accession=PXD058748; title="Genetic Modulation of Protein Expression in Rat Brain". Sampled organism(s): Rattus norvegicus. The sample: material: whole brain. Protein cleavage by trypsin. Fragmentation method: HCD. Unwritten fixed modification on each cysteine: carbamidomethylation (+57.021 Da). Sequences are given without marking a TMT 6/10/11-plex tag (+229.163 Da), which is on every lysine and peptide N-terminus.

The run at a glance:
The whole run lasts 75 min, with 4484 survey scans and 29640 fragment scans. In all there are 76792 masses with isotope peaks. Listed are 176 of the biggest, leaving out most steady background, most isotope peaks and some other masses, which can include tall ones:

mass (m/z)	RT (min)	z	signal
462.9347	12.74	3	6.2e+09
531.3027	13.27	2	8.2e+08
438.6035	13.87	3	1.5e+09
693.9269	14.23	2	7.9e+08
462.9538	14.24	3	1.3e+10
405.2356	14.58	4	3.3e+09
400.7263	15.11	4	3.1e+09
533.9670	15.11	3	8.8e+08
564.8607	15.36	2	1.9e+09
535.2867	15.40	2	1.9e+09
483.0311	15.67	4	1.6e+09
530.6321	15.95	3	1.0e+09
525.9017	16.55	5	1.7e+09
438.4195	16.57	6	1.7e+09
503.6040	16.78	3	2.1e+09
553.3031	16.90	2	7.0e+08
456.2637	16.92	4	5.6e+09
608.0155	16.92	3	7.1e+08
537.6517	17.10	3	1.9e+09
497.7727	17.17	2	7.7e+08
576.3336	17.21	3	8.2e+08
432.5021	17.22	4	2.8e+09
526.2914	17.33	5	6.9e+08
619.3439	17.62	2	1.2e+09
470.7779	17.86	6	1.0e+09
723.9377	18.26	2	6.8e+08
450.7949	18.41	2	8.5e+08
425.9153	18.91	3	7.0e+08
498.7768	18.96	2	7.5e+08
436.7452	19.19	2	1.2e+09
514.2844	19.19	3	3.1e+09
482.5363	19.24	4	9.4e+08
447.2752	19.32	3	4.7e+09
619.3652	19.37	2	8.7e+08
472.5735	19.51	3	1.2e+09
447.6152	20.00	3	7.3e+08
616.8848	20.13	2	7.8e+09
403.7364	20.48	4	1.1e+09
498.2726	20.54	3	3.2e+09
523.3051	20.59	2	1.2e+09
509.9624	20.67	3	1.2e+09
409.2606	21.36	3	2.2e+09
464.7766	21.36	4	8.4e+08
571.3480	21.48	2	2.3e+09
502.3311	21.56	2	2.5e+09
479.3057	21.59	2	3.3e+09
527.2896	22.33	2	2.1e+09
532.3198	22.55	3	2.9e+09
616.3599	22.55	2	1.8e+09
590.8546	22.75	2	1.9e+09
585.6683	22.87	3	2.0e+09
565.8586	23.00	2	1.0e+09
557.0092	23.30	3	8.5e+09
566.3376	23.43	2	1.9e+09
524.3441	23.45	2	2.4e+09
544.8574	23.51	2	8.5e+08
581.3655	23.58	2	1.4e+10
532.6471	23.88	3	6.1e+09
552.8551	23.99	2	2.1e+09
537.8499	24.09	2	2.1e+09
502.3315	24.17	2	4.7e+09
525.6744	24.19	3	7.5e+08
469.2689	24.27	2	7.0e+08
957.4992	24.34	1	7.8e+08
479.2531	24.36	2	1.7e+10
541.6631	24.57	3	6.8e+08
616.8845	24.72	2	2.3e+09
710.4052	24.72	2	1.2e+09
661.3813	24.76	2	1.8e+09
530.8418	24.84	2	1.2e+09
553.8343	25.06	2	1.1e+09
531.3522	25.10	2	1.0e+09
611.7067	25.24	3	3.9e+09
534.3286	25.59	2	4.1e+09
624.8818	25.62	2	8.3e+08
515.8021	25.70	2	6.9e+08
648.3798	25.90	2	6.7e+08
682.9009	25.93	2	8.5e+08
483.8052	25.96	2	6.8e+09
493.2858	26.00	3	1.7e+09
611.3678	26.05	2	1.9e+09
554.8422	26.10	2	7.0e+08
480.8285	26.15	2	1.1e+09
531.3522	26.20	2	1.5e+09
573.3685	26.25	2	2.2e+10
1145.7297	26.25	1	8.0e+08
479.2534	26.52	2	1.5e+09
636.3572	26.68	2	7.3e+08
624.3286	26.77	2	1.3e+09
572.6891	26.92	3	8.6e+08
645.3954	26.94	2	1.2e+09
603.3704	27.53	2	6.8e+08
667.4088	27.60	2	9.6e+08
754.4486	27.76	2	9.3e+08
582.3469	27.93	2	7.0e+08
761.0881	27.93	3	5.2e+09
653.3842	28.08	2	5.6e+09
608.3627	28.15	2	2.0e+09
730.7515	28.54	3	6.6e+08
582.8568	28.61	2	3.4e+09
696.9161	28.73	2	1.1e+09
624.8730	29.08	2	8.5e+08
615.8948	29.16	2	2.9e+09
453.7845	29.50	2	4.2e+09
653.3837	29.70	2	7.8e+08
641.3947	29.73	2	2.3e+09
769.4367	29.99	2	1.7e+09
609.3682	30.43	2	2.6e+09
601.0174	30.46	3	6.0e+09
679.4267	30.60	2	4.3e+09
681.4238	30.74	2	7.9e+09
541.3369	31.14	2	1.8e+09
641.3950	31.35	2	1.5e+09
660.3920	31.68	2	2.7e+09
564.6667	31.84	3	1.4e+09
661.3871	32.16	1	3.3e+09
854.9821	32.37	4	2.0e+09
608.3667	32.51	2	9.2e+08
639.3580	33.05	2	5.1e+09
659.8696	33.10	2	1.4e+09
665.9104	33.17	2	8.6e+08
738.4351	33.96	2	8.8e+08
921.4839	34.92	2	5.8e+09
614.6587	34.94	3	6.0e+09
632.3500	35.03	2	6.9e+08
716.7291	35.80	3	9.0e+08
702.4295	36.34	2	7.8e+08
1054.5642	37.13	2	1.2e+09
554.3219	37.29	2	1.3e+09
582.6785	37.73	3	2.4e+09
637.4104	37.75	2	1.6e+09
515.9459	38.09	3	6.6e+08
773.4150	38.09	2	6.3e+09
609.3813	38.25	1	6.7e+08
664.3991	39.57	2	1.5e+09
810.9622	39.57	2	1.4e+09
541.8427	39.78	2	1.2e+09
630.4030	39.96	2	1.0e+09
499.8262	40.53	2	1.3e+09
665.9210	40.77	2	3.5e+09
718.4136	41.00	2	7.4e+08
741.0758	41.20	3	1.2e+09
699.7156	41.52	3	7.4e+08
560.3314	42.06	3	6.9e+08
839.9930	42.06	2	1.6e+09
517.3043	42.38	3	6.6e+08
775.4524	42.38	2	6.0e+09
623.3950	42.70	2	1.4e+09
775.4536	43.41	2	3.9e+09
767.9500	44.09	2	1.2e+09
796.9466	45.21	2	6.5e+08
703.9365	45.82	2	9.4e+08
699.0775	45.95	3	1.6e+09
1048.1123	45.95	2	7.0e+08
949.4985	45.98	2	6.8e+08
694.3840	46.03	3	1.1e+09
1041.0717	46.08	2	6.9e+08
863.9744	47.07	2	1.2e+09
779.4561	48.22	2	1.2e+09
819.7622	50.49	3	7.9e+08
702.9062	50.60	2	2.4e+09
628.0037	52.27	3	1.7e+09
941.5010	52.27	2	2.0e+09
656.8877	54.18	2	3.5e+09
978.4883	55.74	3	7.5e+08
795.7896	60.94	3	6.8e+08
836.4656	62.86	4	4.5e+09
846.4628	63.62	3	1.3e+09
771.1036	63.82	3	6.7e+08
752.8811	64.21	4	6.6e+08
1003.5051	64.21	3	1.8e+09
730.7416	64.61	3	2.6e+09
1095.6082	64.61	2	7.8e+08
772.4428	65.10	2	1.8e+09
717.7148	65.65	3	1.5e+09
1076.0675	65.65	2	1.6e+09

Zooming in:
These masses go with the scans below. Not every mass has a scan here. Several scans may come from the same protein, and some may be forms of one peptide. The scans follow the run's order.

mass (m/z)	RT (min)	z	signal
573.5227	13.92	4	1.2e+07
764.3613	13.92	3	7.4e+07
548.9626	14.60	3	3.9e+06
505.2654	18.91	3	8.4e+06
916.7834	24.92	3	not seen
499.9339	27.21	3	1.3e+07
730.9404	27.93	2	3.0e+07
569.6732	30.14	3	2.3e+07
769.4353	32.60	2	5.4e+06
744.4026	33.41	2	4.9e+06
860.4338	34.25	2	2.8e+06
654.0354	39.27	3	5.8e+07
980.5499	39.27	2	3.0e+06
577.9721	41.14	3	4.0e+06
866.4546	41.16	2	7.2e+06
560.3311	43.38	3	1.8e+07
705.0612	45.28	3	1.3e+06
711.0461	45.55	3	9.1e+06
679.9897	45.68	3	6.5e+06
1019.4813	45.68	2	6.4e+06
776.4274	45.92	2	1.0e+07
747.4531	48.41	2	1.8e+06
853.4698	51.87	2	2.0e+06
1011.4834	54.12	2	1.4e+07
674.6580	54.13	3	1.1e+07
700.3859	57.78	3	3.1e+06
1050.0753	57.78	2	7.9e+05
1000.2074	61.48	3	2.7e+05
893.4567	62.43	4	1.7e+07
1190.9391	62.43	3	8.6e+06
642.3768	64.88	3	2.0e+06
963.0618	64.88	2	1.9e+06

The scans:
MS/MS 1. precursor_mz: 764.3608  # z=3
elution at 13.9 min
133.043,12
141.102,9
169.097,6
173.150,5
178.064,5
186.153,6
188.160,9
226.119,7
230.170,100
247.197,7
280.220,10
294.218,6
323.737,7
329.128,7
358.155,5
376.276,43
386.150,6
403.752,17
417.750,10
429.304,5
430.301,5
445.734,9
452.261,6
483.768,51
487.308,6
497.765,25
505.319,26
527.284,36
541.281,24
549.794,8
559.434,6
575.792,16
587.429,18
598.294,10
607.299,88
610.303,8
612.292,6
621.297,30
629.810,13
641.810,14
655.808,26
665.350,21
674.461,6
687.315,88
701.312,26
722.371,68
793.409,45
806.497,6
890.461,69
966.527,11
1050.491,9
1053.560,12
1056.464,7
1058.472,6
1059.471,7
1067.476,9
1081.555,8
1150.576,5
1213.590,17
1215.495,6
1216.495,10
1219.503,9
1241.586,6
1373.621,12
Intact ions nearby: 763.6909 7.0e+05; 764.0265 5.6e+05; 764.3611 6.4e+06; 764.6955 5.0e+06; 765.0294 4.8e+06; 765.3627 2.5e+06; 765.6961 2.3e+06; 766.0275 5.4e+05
Peptide: KSCCSCCPAGCEK
Estimated probability: 0.99
From: Metallothionein-3 (Mt3, P37361)
Labelled peaks:
imm C(cam): 133.04
int PA-CO: 141.10
int PA: 169.10
int PAG: 226.12
tag ion: 230.17
b1(2+): 294.22
int CPA: 329.13
y1: 376.28
int CPAG: 386.15
b3(2+): 417.75
y6(2+): 445.73
y2-H2O: 487.31
b4(2+): 497.77
y2: 505.32
b5(2+): 541.28
a1: 559.43
b1: 587.43
b6-H2O(2+): 612.29
b6(2+): 621.30
y3: 665.35
b2: 674.46
b7(2+): 701.31
y4: 722.37
y5: 793.41
a3: 806.50
y6: 890.46
y7: 1050.49
a5: 1053.56
b5: 1081.56
a6: 1213.59
b6: 1241.59

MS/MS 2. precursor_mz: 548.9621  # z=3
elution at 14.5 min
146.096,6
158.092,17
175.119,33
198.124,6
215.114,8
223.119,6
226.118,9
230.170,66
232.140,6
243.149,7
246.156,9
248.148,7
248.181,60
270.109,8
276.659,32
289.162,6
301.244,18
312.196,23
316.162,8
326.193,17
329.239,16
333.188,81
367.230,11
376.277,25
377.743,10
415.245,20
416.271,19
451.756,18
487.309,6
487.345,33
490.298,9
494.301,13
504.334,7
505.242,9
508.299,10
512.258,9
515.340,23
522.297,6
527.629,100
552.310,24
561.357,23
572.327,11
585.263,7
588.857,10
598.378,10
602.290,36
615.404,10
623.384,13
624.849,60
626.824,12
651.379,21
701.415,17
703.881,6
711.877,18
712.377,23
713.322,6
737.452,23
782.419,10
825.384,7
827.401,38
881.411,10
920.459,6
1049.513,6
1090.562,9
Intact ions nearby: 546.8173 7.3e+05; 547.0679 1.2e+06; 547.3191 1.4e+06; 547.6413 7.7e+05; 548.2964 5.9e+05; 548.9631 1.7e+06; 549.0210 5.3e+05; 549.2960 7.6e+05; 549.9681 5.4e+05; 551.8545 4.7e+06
Peptide: VSVM(+15.99)RPQPGDTGR
Estimated probability: 0.99
From: Anthrax toxin receptor 1 (Antxr1, Q0PMD2)
Labelled peaks:
y1-NH3: 158.09
y1: 175.12
y2-NH3: 215.11
tag ion: 230.17
y2: 232.14
int PGD: 270.11
a1: 301.24
y3-NH3: 316.16
b1: 329.24
y3: 333.19
b2: 416.27
a3: 487.35
y5: 505.24
b3: 515.34
b7(2+): 522.30
precursor-CH4SO(3+): 527.63
y6-NH3: 585.26
b4-CH4SO: 598.38
y6: 602.29
y7-NH3: 713.32
y8: 827.40

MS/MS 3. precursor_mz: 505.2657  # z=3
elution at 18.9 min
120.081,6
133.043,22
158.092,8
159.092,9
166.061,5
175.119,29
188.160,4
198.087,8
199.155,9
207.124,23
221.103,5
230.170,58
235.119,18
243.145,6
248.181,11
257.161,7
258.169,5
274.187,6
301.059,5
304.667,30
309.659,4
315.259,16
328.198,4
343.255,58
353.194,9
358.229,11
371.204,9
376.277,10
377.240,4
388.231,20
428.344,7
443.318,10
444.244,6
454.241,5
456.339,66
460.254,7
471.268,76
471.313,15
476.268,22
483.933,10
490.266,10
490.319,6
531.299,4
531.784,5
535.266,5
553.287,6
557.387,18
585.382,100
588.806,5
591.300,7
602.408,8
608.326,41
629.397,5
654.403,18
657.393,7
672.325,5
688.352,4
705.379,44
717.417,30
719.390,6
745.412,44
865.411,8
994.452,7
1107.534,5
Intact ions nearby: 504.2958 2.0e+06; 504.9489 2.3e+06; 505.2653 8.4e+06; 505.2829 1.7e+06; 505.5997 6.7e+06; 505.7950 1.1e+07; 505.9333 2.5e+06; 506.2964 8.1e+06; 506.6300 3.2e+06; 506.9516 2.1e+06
Peptide: LLECPHM(+15.99)NVR
Estimated probability: 0.99
From: Importin 4 (Predicted), isoform CRA_b (Ipo4, A6KH24)
Labelled peaks:
imm C(cam): 133.04
y1-NH3: 158.09
y1: 175.12
tag ion: 230.17
y2-NH3: 257.16
y2: 274.19
a1: 315.26
b1: 343.26
y3-NH3: 371.20
y3: 388.23
a2: 428.34
b2: 456.34
y4-CH4SO: 471.27
precursor-CH4SO(3+): 483.93
b6(2+): 490.27
y4: 535.27
a3: 557.39
b3: 585.38
y5-CH4SO: 608.33
y5: 672.33
y6-CH4SO: 705.38
a4: 717.42
b4: 745.41
y7-CH4SO: 865.41
y8-CH4SO: 994.45
y9-CH4SO: 1107.53

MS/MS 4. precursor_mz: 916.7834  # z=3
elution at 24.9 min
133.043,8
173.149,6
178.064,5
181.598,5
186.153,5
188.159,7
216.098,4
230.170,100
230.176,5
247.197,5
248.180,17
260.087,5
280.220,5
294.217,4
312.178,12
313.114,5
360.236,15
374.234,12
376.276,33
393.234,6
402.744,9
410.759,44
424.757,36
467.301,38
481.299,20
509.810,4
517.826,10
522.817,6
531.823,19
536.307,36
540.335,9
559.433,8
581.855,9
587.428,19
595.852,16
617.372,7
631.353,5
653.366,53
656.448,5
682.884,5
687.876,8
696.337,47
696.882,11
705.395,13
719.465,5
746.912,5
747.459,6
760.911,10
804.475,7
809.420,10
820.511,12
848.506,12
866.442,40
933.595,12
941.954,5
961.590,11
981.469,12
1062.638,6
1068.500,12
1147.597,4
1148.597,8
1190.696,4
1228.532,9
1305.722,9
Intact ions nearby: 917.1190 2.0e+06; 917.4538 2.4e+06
Peptide: KCTLTQDSQCSDGLCCK
Estimated probability: 0.99
From: ADAM metallopeptidase domain 22 (Adam22, A0A8I5Y6E8)
Labelled peaks:
imm C(cam): 133.04
int SQ: 216.10
tag ion: 230.17
int SDG: 260.09
b1(2+): 294.22
b2(2+): 374.23
y1: 376.28
b3(2+): 424.76
b4(2+): 481.30
b5-H2O(2+): 522.82
b5(2+): 531.82
y2: 536.31
a1: 559.43
b1: 587.43
b6(2+): 595.85
b7(2+): 653.37
b8-H2O(2+): 687.88
y3: 696.34
b8(2+): 696.88
a2: 719.47
b2: 747.46
b9(2+): 760.91
y4: 809.42
a3: 820.51
b3: 848.51
y5: 866.44
a4: 933.60
b12(2+): 941.95
b4: 961.59
y6: 981.47
b5: 1062.64
y7: 1068.50
b6: 1190.70
y8: 1228.53
b7: 1305.72

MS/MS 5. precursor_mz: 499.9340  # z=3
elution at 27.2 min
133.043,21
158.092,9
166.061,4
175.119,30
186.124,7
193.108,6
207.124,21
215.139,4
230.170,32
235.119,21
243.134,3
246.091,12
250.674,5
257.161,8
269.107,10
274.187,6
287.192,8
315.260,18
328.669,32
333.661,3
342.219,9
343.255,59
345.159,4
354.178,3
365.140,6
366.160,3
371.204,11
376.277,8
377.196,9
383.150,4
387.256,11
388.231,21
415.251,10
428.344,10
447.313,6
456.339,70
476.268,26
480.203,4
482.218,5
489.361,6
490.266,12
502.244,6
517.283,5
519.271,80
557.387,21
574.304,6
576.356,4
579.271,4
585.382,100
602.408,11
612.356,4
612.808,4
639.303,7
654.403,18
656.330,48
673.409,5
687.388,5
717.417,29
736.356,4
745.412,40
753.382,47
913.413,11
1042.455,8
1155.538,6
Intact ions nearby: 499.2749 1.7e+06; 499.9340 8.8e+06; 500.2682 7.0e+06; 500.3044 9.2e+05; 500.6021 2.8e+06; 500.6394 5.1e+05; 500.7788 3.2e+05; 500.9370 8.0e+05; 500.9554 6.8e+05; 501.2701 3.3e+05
Against scan 3, this peptide measures about 16.00 Da lighter. Shared peaks include scan 3's b1, b2, b3, b4, b6(2+), y1, y2 and y3. Shifted by that mass: scan 3's y4 to 519.27, y5 to 656.33.
Peptide: LLECPHMNVR
Estimated probability: 0.99
From: Importin 4 (Predicted), isoform CRA_b (Ipo4, A6KH24)
Labelled peaks:
imm C(cam): 133.04
y1-NH3: 158.09
y1: 175.12
int PH-CO: 207.12
int LE-CO: 215.14
tag ion: 230.17
int PH: 235.12
int LE: 243.13
int MN: 246.09
y2-NH3: 257.16
int HM: 269.11
y2: 274.19
a1: 315.26
y5(2+): 328.67
b1: 343.26
int MNV: 345.16
int PHM: 366.16
y3-NH3: 371.20
y6(2+): 377.20
int HMN: 383.15
y3: 388.23
a2: 428.34
b2: 456.34
int PHMN: 480.20
int HMNV: 482.22
b6(2+): 490.27
y4-NH3: 502.24
y4: 519.27
a3: 557.39
int PHMNV: 579.27
b3: 585.38
b8(2+): 612.81
y5-NH3: 639.30
y5: 656.33
a4: 717.42
y6-NH3: 736.36
b4: 745.41
y6: 753.38
y7: 913.41
y8: 1042.46
y9: 1155.54

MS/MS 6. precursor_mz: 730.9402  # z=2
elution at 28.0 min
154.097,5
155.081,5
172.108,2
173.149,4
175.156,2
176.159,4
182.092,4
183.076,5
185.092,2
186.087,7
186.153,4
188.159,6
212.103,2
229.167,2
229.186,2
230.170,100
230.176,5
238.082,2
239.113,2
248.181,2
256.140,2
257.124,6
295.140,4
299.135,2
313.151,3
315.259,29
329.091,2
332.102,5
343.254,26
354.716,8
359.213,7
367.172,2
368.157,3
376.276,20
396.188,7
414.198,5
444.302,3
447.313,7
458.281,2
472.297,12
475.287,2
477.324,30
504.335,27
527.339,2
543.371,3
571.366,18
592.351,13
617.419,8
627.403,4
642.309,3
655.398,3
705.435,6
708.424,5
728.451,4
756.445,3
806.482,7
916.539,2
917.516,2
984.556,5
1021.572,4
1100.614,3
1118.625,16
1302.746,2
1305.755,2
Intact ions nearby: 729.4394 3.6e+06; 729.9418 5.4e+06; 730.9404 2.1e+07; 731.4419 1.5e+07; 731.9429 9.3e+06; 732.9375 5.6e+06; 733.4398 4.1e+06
Peptide: LPSQTIDTK
Estimated probability: 0.99
From: Ankyrin 3 (Ank3, A0ABK0M8U1)
Labelled peaks:
tag ion: 230.17
int PSQ-H2O: 295.14
int PSQ: 313.15
a1: 315.26
b1: 343.25
y1: 376.28
int PSQT: 414.20
y2: 477.32
b3: 527.34
y3: 592.35
a4: 627.40
int PSQTID: 642.31
b4: 655.40
y4: 705.44
a5: 728.45
b5: 756.45
y5: 806.48
y6-NH3: 917.52
b7: 984.56
y7: 1021.57
y8-H2O: 1100.61
y8: 1118.63

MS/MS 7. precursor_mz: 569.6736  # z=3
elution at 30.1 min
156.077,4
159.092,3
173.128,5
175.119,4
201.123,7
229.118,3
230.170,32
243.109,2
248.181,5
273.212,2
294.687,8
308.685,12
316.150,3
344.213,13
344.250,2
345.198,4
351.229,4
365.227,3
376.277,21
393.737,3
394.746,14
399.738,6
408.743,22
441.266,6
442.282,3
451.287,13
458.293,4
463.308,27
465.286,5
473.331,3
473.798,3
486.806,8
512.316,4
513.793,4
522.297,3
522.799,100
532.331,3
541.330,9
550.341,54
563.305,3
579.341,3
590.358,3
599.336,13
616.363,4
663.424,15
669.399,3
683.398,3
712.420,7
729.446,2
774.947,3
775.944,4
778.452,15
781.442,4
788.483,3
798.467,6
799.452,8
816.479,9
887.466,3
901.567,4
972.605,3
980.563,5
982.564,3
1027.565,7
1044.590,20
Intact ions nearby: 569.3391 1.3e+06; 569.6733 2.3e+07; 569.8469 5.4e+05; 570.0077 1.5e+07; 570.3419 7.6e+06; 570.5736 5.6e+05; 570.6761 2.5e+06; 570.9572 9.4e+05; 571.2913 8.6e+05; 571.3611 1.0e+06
Peptide: RTELSIDISSK
Estimated probability: 0.99
From: Septin-9 (Septin9, Q9QZR6)
Labelled peaks:
int LS-CO: 173.13
int LS: 201.12
int ID: 229.12
tag ion: 230.17
b3(2+): 308.69
int SID: 316.15
b4(2+): 365.23
y1: 376.28
b5-H2O(2+): 399.74
b5(2+): 408.74
y2: 463.31
b6(2+): 465.29
b7-H2O(2+): 513.79
b7(2+): 522.80
y3-H2O: 532.33
y3: 550.34
b8(2+): 579.34
b3-NH3: 599.34
b3: 616.36
y4: 663.42
b4-NH3: 712.42
b4: 729.45
y5: 778.45
a5: 788.48
b5-H2O: 798.47
b5-NH3: 799.45
b5: 816.48
b7-NH3: 1027.57
b7: 1044.59

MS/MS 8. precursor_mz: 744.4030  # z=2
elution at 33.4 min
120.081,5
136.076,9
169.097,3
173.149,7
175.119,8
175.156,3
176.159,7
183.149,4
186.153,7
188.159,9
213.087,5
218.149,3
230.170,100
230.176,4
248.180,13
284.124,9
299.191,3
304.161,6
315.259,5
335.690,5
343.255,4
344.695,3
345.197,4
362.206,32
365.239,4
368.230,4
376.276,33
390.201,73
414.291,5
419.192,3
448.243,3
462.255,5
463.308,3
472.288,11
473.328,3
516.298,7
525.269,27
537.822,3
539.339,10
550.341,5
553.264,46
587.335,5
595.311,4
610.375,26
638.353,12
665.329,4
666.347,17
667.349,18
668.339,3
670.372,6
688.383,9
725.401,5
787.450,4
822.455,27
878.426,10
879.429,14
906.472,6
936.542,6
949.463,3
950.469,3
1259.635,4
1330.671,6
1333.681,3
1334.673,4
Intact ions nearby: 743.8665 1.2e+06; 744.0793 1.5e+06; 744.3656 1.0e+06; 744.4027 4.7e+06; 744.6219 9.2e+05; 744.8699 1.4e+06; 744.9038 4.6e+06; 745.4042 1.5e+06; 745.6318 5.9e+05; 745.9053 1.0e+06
Peptide: CYLPDAYK
Estimated probability: 0.99
From: Adhesion G protein-coupled receptor L3 (Adgrl3, Q9Z173)
Labelled peaks:
imm Y: 136.08
int PD: 213.09
tag ion: 230.17
int PDA: 284.12
a1: 362.21
y1: 376.28
b1: 390.20
a2: 525.27
y2: 539.34
b2: 553.26
y3: 610.38
a3: 638.35
b3: 666.35
y4: 725.40
y5: 822.46
b5: 878.43
b6: 949.46
b6 isotope: 950.47

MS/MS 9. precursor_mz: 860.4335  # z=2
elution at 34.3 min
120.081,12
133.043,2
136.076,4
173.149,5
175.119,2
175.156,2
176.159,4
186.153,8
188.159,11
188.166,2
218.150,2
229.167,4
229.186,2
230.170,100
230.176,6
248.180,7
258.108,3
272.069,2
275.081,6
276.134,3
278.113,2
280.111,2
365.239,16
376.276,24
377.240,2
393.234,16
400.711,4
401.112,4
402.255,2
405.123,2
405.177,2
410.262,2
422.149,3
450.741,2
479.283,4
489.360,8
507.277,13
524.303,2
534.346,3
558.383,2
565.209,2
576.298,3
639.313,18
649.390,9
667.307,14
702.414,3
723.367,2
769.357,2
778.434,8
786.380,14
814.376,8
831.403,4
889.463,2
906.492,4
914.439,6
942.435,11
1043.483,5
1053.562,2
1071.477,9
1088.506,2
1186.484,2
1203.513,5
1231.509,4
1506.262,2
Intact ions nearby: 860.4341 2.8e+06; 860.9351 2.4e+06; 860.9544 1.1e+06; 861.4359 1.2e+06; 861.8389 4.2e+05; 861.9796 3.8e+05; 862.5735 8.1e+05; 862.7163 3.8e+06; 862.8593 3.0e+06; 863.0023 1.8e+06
Peptide: YNCFQECLK
Estimated probability: 0.99
From: Isoleucine--tRNA ligase, cytoplasmic (Iars1, F1LS86)
Labelled peaks:
imm F: 120.08
imm C(cam): 133.04
imm Y: 136.08
tag ion: 230.17
int QE: 258.11
int NC: 275.08
int FQ: 276.13
a1: 365.24
y1: 376.28
b1: 393.23
int FQE: 405.18
int NCF: 422.15
a2: 479.28
y2: 489.36
b2: 507.28
int CFQE: 565.21
a3: 639.31
y3: 649.39
b3: 667.31
y4: 778.43
a4: 786.38
b4: 814.38
y5-NH3: 889.46
y5: 906.49
a5: 914.44
b5: 942.44
a6: 1043.48
y6: 1053.56
b6: 1071.48
a7: 1203.51
b7: 1231.51

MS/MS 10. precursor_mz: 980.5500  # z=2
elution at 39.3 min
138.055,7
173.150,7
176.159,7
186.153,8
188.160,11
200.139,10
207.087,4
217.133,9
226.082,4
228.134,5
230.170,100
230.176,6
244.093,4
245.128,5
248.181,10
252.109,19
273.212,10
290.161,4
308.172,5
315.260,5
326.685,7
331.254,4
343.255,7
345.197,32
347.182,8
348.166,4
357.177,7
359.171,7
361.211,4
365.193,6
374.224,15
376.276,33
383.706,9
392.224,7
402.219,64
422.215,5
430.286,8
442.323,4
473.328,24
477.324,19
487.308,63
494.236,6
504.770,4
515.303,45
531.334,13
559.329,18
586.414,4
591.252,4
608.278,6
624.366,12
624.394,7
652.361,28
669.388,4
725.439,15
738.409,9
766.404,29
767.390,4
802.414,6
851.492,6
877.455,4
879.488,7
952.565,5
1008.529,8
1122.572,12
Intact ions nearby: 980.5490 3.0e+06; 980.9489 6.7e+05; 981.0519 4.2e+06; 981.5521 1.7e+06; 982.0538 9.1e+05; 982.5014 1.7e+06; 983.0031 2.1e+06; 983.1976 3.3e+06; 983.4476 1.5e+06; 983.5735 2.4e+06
Peptide: DGIHNLENITFTK
Estimated probability: 0.99
From: Proteasome subunit beta type-2 (Psmb2, P40307)
Labelled peaks:
int NL-CO: 200.14
int EN-H2O: 226.08
int NL: 228.13
tag ion: 230.17
int EN: 244.09
int HN: 252.11
int GIH: 308.17
b1: 345.20
int NLE: 357.18
int IHN: 365.19
a2: 374.22
y1: 376.28
b2: 402.22
int GIHN: 422.22
y2: 477.32
a3: 487.31
int HNLE: 494.24
b7(2+): 504.77
b3: 515.30
a4: 624.37
y3: 624.39
b4: 652.36
y4: 725.44
a5: 738.41
b5: 766.40
a6: 851.49
b6: 879.49
y6: 952.57
b7: 1008.53
b8: 1122.57

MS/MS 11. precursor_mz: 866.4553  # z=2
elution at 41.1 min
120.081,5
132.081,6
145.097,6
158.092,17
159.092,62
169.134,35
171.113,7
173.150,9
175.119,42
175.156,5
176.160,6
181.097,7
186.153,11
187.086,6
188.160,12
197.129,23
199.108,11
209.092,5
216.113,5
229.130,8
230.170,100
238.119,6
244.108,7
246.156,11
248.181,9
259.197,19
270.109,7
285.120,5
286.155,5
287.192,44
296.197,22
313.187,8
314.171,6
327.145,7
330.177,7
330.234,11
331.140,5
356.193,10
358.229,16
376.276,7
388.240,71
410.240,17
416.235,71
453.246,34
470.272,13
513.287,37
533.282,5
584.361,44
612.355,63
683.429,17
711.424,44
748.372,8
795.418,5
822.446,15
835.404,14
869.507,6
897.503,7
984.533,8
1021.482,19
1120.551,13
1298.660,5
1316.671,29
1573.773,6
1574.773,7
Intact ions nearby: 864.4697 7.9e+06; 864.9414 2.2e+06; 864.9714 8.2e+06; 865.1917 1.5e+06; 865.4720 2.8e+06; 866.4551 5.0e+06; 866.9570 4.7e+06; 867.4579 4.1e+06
Peptide: GEPVVWSASGWTAR
Estimated probability: 0.99
From: Peptide deformylase (Pdf, F1LVY9)
Labelled peaks:
y1-NH3: 158.09
imm W: 159.09
int PV-CO: 169.13
y1: 175.12
int PV: 197.13
int GW-CO: 216.11
y2-NH3: 229.13
tag ion: 230.17
int GW: 244.11
y2: 246.16
a1: 259.20
int VW: 286.16
b1: 287.19
int PVV: 296.20
y3-NH3: 330.18
int SGW: 331.14
a2: 388.24
b2: 416.24
b3: 513.29
y4: 533.28
a4: 584.36
b4: 612.36
a5: 683.43
b5: 711.42
y7: 748.37
y8: 835.40
a6: 869.51
b6: 897.50
b7: 984.53
y9: 1021.48
y10: 1120.55
y12-H2O: 1298.66
y12: 1316.67

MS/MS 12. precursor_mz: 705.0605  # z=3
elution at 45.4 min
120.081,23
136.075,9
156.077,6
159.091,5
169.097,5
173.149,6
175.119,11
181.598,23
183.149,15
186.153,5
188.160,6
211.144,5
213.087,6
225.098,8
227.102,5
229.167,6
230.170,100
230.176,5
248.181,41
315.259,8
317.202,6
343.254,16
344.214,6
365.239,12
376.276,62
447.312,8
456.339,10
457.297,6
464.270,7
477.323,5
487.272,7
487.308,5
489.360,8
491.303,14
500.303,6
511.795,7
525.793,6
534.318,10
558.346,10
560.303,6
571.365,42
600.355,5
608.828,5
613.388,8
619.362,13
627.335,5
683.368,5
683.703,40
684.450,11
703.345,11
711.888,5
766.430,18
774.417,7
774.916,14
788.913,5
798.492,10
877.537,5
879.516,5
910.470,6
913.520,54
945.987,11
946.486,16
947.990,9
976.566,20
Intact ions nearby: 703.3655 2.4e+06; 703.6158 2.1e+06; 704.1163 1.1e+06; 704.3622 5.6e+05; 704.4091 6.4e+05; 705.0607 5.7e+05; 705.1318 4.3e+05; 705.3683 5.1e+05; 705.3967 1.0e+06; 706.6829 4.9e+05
Peptide: ILDINDHSPIFQDK
Estimated probability: 0.99
From: RCG49451 (Pcdhb17, A6J374)
Labelled peaks:
imm F: 120.08
tag ion: 230.17
a1: 315.26
b1: 343.25
y1: 376.28
b2: 456.34
y2: 491.30
b7(2+): 525.79
b8-H2O(2+): 560.30
b3: 571.37
b9-H2O(2+): 608.83
y3: 619.36
b4: 684.45
y4: 766.43
b5: 798.49
y5: 879.52
b6: 913.52
y6: 976.57

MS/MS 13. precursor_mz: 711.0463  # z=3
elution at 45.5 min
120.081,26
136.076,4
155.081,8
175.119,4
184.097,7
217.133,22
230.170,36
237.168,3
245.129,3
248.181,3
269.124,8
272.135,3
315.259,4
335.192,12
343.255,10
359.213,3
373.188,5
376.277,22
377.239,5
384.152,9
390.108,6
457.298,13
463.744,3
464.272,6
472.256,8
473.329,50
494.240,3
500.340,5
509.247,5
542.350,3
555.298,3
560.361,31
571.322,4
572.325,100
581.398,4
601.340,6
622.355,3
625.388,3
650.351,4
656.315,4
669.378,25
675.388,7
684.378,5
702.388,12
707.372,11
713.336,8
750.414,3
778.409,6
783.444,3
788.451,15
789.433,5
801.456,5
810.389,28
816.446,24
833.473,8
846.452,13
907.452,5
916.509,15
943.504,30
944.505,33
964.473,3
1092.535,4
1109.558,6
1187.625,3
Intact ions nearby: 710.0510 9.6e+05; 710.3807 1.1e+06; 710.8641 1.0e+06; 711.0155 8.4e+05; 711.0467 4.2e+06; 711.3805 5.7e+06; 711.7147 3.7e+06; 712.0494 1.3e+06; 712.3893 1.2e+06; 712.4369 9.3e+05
Peptide: LNDPFQPFPGNDSPK
Estimated probability: 0.99
From: Epidermal growth factor receptor pathway substrate 15 (Eps15, A0A8I5YC99)
Labelled peaks:
imm F: 120.08
int PG: 155.08
int PF-CO: 217.13
tag ion: 230.17
y2(2+): 237.17
int PF: 245.13
int PGN: 269.12
a1: 315.26
b1: 343.26
int PFQ: 373.19
y1: 376.28
int PGND: 384.15
b2: 457.30
y7-NH3(2+): 463.74
y7(2+): 472.26
y2: 473.33
y3-H2O: 542.35
b3-NH3: 555.30
y3: 560.36
b3: 572.33
b4: 669.38
y4: 675.39
a5: 788.45
y5: 789.43
b5: 816.45
y6: 846.45
a6: 916.51
y7: 943.50
b6: 944.51
y9: 1187.63

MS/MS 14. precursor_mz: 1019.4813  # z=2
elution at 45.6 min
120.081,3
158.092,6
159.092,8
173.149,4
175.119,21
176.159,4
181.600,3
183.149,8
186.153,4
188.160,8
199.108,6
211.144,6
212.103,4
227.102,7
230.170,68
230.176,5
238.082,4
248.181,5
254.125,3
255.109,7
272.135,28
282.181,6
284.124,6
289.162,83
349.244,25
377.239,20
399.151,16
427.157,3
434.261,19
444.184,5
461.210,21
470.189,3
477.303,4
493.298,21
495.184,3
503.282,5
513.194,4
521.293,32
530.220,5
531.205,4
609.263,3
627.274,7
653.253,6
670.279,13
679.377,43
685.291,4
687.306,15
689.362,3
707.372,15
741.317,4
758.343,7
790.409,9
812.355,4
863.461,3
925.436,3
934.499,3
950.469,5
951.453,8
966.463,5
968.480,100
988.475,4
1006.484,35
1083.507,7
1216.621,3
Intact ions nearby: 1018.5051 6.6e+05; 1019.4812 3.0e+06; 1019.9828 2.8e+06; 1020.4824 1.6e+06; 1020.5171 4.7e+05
Peptide: FGSWM(+15.99)TDPLAPEGDNR
Estimated probability: 0.99
From: Noelin (Olfm1, Q62609)
Labelled peaks:
imm F: 120.08
y1-NH3: 158.09
imm W: 159.09
y1: 175.12
int PL-CO: 183.15
int PE-CO: 199.11
int PL: 211.14
int PE: 227.10
tag ion: 230.17
y2-NH3: 272.14
int PLA: 282.18
int PEG: 284.12
y2: 289.16
a1: 349.24
b1: 377.24
int PEGD: 399.15
b2: 434.26
y4-NH3: 444.18
y4: 461.21
a3: 493.30
b3-H2O: 503.28
int PEGDN: 513.19
b3: 521.29
y6-NH3: 670.28
a4: 679.38
y6: 687.31
b4-H2O: 689.36
b4: 707.37
y7-NH3: 741.32
y7: 758.34
b5-CH4SO: 790.41
y9-H2O: 950.47
y9-NH3: 951.45
y9: 968.48
b7-CH4SO: 1006.48
y10: 1083.51
b9-CH4SO: 1216.62

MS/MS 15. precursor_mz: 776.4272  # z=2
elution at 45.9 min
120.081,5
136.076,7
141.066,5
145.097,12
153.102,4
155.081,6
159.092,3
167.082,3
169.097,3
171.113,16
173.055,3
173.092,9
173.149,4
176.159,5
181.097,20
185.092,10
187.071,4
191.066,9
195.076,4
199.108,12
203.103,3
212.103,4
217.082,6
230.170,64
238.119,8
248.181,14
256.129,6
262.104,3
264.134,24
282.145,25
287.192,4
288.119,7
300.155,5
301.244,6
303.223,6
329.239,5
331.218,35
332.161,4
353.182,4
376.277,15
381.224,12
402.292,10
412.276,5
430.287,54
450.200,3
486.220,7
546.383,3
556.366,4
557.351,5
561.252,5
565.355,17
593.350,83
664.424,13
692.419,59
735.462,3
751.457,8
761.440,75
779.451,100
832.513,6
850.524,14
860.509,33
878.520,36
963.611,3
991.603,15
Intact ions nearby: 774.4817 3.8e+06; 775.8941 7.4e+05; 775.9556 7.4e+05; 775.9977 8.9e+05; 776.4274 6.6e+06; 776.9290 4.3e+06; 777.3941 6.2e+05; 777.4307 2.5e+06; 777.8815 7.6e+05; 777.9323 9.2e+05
Peptide: TVYVSVLPTTADG
Estimated probability: 0.99
From: Isoleucine--tRNA ligase, cytoplasmic (Iars1, F1LS86)
Labelled peaks:
imm Y: 136.08
int TA-CO: 145.10
int TA-H2O: 155.08
int PT-CO: 171.11
y2-H2O: 173.06
int TA: 173.09
int PT-H2O: 181.10
int TT-H2O: 185.09
int AD: 187.07
y2: 191.07
int PT: 199.11
int TT: 203.10
tag ion: 230.17
y3: 262.10
int PTT-H2O: 282.15
int TAD: 288.12
int PTT: 300.16
a1: 303.22
b1: 331.22
a2: 402.29
b2-H2O: 412.28
b2: 430.29
int PTTAD: 486.22
y6: 561.25
a3: 565.36
b3: 593.35
a4: 664.42
b4: 692.42
a5: 751.46
b5-H2O: 761.44
b5: 779.45
a6: 850.52
b6-H2O: 860.51
b6: 878.52
a7: 963.61
b7: 991.60

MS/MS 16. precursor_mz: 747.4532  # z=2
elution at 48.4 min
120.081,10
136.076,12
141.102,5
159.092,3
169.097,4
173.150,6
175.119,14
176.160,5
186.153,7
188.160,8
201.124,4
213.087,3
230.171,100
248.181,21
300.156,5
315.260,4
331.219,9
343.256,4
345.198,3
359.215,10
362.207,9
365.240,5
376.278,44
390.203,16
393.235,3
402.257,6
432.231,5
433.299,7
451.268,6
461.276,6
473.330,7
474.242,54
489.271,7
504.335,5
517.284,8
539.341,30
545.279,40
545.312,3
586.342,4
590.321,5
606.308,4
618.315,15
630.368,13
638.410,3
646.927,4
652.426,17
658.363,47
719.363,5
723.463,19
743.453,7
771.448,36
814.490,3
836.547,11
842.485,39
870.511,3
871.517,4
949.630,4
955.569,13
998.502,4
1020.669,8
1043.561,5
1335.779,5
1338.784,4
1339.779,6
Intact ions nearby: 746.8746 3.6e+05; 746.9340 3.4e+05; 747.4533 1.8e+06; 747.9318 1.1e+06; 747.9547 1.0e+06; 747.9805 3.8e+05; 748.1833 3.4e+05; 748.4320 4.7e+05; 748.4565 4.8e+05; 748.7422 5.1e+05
Peptide: EDALLALYK
Estimated probability: 0.99
From: Centrosomal protein of 104 kDa (Cep104, D3Z8X7)
Labelled peaks:
imm Y: 136.08
tag ion: 230.17
int DAL: 300.16
a1: 331.22
b1: 359.22
y1: 376.28
int LALY: 461.28
b2: 474.24
a3: 517.28
y2: 539.34
b3: 545.28
a4: 630.37
y3: 652.43
b4: 658.36
y4: 723.46
a5: 743.45
b5: 771.45
a6: 814.49
y5: 836.55
b6: 842.49
y6: 949.63
b7: 955.57
y7: 1020.67
Likely also present: SDLLNVGDYIR, 2+, precursor 747.41. Ions: y1 175.12, b2 432.23, y3 451.27, b3 545.31, b6 871.52, b8 1043.56

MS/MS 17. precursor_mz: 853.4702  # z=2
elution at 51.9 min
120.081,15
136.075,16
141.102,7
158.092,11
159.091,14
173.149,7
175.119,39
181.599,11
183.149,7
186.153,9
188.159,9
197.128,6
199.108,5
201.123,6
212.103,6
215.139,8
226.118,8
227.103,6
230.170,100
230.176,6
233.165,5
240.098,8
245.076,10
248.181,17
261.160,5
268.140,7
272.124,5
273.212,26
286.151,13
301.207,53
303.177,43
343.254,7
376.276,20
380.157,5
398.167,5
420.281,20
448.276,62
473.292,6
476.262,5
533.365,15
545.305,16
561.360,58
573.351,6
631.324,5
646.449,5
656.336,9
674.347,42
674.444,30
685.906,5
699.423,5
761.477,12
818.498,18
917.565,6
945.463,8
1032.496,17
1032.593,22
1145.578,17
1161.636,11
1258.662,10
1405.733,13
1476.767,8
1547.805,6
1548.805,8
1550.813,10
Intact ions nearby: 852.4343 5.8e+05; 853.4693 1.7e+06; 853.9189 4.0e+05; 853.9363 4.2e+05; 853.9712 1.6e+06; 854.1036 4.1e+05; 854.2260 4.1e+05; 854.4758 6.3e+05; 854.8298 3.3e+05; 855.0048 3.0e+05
Peptide: AFLLSGVDELEQR
Estimated probability: 0.99
From: von Willebrand factor (Vwf, F1M957)
Labelled peaks:
imm F: 120.08
y1-NH3: 158.09
y1: 175.12
int LS: 201.12
tag ion: 230.17
int FL-CO: 233.17
int DE: 245.08
int FL: 261.16
int GVD: 272.12
a1: 273.21
y2-NH3: 286.15
b1: 301.21
y2: 303.18
a2: 420.28
b2: 448.28
a3: 533.37
y4: 545.31
b3: 561.36
a4: 646.45
y5-H2O: 656.34
y5: 674.35
b4: 674.44
b5: 761.48
b6: 818.50
b7: 917.57
y8: 945.46
y9: 1032.50
b8: 1032.59
y10: 1145.58
b9: 1161.64
y11: 1258.66
y12: 1405.73

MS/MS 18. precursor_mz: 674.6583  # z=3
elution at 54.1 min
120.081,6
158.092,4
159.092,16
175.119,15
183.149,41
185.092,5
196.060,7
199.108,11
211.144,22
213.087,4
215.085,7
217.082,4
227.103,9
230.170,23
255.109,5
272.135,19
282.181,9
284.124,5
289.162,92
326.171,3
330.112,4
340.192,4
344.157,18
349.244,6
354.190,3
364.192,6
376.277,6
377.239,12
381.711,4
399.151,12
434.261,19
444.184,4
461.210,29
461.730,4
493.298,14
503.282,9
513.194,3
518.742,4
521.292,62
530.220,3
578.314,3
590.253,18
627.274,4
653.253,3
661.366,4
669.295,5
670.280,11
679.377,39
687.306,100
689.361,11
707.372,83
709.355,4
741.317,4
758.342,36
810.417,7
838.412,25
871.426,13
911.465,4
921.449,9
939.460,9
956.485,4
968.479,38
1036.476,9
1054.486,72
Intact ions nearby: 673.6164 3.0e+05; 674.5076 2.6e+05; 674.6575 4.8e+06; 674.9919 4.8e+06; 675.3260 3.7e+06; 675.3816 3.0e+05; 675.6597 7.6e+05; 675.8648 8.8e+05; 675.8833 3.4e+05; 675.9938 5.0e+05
Compared with scan 14, this peptide measures about 15.99 Da lighter. The peaks in common include that scan's b3, b4, y1, y2, y4, y6, y7 and y9.
Peptide: FGSWMTDPLAPEGDNR
Estimated probability: 0.99
From: Noelin (Olfm1, Q62609)
Labelled peaks:
imm F: 120.08
y1-NH3: 158.09
imm W: 159.09
y1: 175.12
int PL-CO: 183.15
int DP-CO: 185.09
int PE-CO: 199.11
int PL: 211.14
int DP: 213.09
int TD: 217.08
int PE: 227.10
tag ion: 230.17
y2-NH3: 272.14
int PLA: 282.18
int PEG: 284.12
y2: 289.16
int DPL: 326.17
y6(2+): 344.16
a1: 349.24
b1: 377.24
int PEGD: 399.15
b2: 434.26
y4-NH3: 444.18
y4: 461.21
a3: 493.30
b3-H2O: 503.28
int PEGDN: 513.19
b3: 521.29
y5: 590.25
y6-H2O: 669.30
y6-NH3: 670.28
a4: 679.38
y6: 687.31
b4-H2O: 689.36
b4: 707.37
y7-NH3: 741.32
y7: 758.34
a5: 810.42
b5: 838.41
y8: 871.43
a6: 911.47
b6-H2O: 921.45
b6: 939.46
y9: 968.48
b7-H2O: 1036.48
b7: 1054.49

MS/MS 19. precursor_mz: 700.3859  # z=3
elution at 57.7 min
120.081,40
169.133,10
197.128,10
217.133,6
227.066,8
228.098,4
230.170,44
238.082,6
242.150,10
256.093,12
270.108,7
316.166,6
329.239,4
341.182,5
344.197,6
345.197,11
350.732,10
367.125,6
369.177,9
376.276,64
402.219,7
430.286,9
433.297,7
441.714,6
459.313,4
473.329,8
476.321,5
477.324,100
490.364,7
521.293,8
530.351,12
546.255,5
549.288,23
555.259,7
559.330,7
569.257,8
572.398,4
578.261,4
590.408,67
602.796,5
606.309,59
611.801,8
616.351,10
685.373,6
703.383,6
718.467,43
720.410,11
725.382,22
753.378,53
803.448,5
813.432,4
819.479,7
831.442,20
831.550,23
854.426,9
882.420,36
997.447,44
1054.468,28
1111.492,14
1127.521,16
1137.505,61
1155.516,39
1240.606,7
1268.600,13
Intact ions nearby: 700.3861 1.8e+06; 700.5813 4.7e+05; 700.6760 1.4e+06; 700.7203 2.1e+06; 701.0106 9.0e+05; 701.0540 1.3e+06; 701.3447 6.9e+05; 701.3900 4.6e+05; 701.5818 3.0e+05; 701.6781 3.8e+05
Peptide: DGFGFEDGTLLQLTK
Estimated probability: 0.99
From: Ectonucleoside triphosphate diphosphohydrolase 5 (Entpd5, Q6P6S9)
Labelled peaks:
imm F: 120.08
tag ion: 230.17
int LQ: 242.15
b1: 345.20
y4-H2O(2+): 350.73
y1: 376.28
b2: 402.22
y2-H2O: 459.31
y2: 477.32
a3: 521.29
b3: 549.29
y3-H2O: 572.40
y3: 590.41
b4: 606.31
y4: 718.47
a5: 725.38
b5: 753.38
y5: 831.55
a6: 854.43
b6: 882.42
b7: 997.45
b8: 1054.47
a9: 1127.52
b9-H2O: 1137.51
b9: 1155.52
a10: 1240.61
b10: 1268.60

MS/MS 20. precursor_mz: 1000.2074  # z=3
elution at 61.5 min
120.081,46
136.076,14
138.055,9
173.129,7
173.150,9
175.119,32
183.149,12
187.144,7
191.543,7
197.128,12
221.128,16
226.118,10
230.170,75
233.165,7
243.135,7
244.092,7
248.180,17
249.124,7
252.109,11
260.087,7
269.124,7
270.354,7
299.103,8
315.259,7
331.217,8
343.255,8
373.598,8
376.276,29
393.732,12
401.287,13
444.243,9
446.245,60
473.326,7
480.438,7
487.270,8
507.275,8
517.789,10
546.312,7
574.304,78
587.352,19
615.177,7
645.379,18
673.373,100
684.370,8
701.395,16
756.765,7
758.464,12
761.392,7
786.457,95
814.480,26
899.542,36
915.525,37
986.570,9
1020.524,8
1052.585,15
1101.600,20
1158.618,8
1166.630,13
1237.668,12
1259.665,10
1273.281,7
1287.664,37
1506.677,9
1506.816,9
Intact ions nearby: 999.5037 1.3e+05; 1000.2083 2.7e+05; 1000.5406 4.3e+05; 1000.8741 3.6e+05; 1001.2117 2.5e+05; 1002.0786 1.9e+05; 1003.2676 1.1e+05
Peptide: TDQVLLSDGEITFLANHTLNGEILR
Estimated probability: 0.99
From: Guanine nucleotide exchange factor C9orf72 homolog (C9orf72, Q66HC3)
Labelled peaks:
imm F: 120.08
y1: 175.12
int TF-CO: 221.13
tag ion: 230.17
int EI: 243.14
int DQ: 244.09
int TF: 249.12
int NH: 252.11
int SDG: 260.09
b1: 331.22
y3: 401.29
b2: 446.25
y9-H2O(2+): 517.79
a3: 546.31
b3: 574.30
y5: 587.35
a4: 645.38
b4: 673.37
y6-NH3: 684.37
y6: 701.40
a5: 758.46
b5: 786.46
y7: 814.48
b6: 899.54
y8: 915.53
b7: 986.57
y9: 1052.59
b8: 1101.60
b9: 1158.62
y10: 1166.63
y11: 1237.67
a10: 1259.67
b10: 1287.66

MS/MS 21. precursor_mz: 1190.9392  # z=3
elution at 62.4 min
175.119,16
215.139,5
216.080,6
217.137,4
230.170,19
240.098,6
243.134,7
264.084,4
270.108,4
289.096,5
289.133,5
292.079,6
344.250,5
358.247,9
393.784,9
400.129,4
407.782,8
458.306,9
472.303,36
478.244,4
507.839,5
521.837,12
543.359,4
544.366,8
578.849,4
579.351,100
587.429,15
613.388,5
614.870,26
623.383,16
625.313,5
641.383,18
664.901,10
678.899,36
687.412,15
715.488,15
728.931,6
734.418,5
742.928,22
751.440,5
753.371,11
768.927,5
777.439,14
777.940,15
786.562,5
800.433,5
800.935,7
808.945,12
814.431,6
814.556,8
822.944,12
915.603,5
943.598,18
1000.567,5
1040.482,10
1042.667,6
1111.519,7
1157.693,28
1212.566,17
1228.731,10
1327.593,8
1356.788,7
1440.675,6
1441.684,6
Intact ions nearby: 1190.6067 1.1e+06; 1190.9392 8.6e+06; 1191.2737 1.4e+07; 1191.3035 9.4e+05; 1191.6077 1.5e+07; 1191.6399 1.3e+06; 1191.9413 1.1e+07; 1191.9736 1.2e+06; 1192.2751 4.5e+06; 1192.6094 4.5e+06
Peptide: KQVEVDAQQCMLEILDTAGTEQFTAMR
Estimated probability: 0.99
From: Ras-related protein Rap-1b (Rap1b, Q62636)
Labelled peaks:
y1: 175.12
int LE-CO: 215.14
tag ion: 230.17
int LE: 243.13
int CM-CO: 264.08
int QC: 289.10
y2-NH3: 289.13
int CM: 292.08
b2(2+): 358.25
b3(2+): 407.78
b4(2+): 472.30
y4: 478.24
b5(2+): 521.84
b6(2+): 579.35
b1: 587.43
b7(2+): 614.87
y5: 625.31
b8(2+): 678.90
b2: 715.49
b9-NH3(2+): 734.42
b9(2+): 742.93
y6: 753.37
a3: 786.56
b10-NH3(2+): 814.43
b3: 814.56
b10(2+): 822.94
a4: 915.60
b4: 943.60
y9: 1040.48
b5: 1042.67
y10: 1111.52
b6: 1157.69
y11: 1212.57
b7: 1228.73
y12: 1327.59
b8: 1356.79
y13: 1440.68
y13 isotope: 1441.68

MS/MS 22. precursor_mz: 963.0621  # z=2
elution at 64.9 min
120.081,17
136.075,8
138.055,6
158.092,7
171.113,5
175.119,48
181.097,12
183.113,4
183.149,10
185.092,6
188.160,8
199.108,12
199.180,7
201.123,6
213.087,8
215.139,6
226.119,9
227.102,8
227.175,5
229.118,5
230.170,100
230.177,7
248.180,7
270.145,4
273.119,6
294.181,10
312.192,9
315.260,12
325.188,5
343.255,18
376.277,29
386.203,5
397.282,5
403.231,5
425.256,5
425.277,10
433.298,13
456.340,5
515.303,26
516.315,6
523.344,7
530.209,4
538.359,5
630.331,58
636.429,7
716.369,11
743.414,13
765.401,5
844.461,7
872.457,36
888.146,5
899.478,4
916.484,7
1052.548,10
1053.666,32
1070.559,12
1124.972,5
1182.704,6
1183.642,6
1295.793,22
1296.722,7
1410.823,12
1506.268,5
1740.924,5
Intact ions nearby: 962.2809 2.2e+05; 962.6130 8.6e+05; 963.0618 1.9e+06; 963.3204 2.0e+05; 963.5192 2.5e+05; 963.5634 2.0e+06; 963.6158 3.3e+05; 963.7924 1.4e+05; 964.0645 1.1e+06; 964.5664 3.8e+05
Peptide: LGDDLEPTLLLLLDR
Estimated probability: 0.99
From: Cullin-associated NEDD8-dissociated protein 2 (Cand2, Q9R0L4)
Labelled peaks:
y1-NH3: 158.09
int PT-CO: 171.11
y1: 175.12
int PT-H2O: 181.10
int PT: 199.11
int LL-CO: 199.18
int DL-CO: 201.12
int TL: 215.14
int EP: 227.10
int LL: 227.18
int DL: 229.12
tag ion: 230.17
y2-NH3: 273.12
int PTL-H2O: 294.18
int PTL: 312.19
a1: 315.26
b1: 343.26
y3-NH3: 386.20
y3: 403.23
int PTLL: 425.28
b3: 515.30
y4: 516.32
int PTLLL: 538.36
b4: 630.33
b5: 743.41
a6: 844.46
b6: 872.46
b8-H2O: 1052.55
y9: 1053.67
b8: 1070.56
y10: 1182.70
b9: 1183.64
y11: 1295.79
b10: 1296.72
y12: 1410.82

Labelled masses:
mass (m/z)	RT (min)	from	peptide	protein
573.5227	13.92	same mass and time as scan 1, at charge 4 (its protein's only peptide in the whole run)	KSCCSCCPAGCEK	Mt3 (rests on one peptide)
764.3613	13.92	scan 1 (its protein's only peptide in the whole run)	KSCCSCCPAGCEK	Mt3 (rests on one peptide)
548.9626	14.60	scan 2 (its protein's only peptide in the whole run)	VSVM(+15.99)RPQPGDTGR	Antxr1 (rests on one peptide)
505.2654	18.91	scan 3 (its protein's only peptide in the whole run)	LLECPHM(+15.99)NVR	Ipo4 (rests on one peptide)
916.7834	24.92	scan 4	KCTLTQDSQCSDGLCCK	Adam22
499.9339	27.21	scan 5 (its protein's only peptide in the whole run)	LLECPHMNVR	Ipo4 (rests on one peptide)
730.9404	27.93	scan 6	LPSQTIDTK	Ank3
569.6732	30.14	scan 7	RTELSIDISSK	Septin9
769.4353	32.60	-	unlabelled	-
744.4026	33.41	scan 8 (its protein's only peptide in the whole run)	CYLPDAYK	Adgrl3 (rests on one peptide)
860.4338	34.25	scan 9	YNCFQECLK	Iars1
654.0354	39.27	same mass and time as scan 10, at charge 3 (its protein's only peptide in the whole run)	DGIHNLENITFTK	Psmb2 (rests on one peptide)
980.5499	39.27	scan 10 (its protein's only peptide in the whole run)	DGIHNLENITFTK	Psmb2 (rests on one peptide)
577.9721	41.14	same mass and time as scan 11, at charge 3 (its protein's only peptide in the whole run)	GEPVVWSASGWTAR	Pdf (rests on one peptide)
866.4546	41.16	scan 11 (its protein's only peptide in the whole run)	GEPVVWSASGWTAR	Pdf (rests on one peptide)
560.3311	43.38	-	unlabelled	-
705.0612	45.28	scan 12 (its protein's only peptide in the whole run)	ILDINDHSPIFQDK	Pcdhb17 (rests on one peptide)
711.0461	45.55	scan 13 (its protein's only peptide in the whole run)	LNDPFQPFPGNDSPK	Eps15 (rests on one peptide)
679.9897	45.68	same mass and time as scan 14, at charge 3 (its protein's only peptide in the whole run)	FGSWM(+15.99)TDPLAPEGDNR	Olfm1 (rests on one peptide)
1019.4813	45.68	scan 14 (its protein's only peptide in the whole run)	FGSWM(+15.99)TDPLAPEGDNR	Olfm1 (rests on one peptide)
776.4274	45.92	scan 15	TVYVSVLPTTADG	Iars1
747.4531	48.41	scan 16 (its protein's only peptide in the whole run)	EDALLALYK	Cep104 (rests on one peptide)
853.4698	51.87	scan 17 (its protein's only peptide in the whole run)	AFLLSGVDELEQR	Vwf (rests on one peptide)
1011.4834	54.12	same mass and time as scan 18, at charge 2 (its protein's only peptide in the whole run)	FGSWMTDPLAPEGDNR	Olfm1 (rests on one peptide)
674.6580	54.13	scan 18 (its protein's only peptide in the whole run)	FGSWMTDPLAPEGDNR	Olfm1 (rests on one peptide)
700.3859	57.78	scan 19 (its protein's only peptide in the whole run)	DGFGFEDGTLLQLTK	Entpd5 (rests on one peptide)
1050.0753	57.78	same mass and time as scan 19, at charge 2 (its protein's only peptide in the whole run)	DGFGFEDGTLLQLTK	Entpd5 (rests on one peptide)
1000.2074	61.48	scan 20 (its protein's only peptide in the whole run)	TDQVLLSDGEITFLANHTLNGEILR	C9orf72 (rests on one peptide)
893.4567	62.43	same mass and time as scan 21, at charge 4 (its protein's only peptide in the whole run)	KQVEVDAQQCMLEILDTAGTEQFTAMR	Rap1b (rests on one peptide)
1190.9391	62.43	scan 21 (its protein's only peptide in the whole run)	KQVEVDAQQCMLEILDTAGTEQFTAMR	Rap1b (rests on one peptide)
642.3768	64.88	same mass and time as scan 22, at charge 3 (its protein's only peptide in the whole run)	LGDDLEPTLLLLLDR	Cand2 (rests on one peptide)
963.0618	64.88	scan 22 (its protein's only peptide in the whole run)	LGDDLEPTLLLLLDR	Cand2 (rests on one peptide)

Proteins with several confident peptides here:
- Scans 9 and 15: 2 peptides of Isoleucine--tRNA ligase, cytoplasmic (Iars1, F1LS86). These scans cover residues 25-33 and 1250-1262 of its 1262 residues.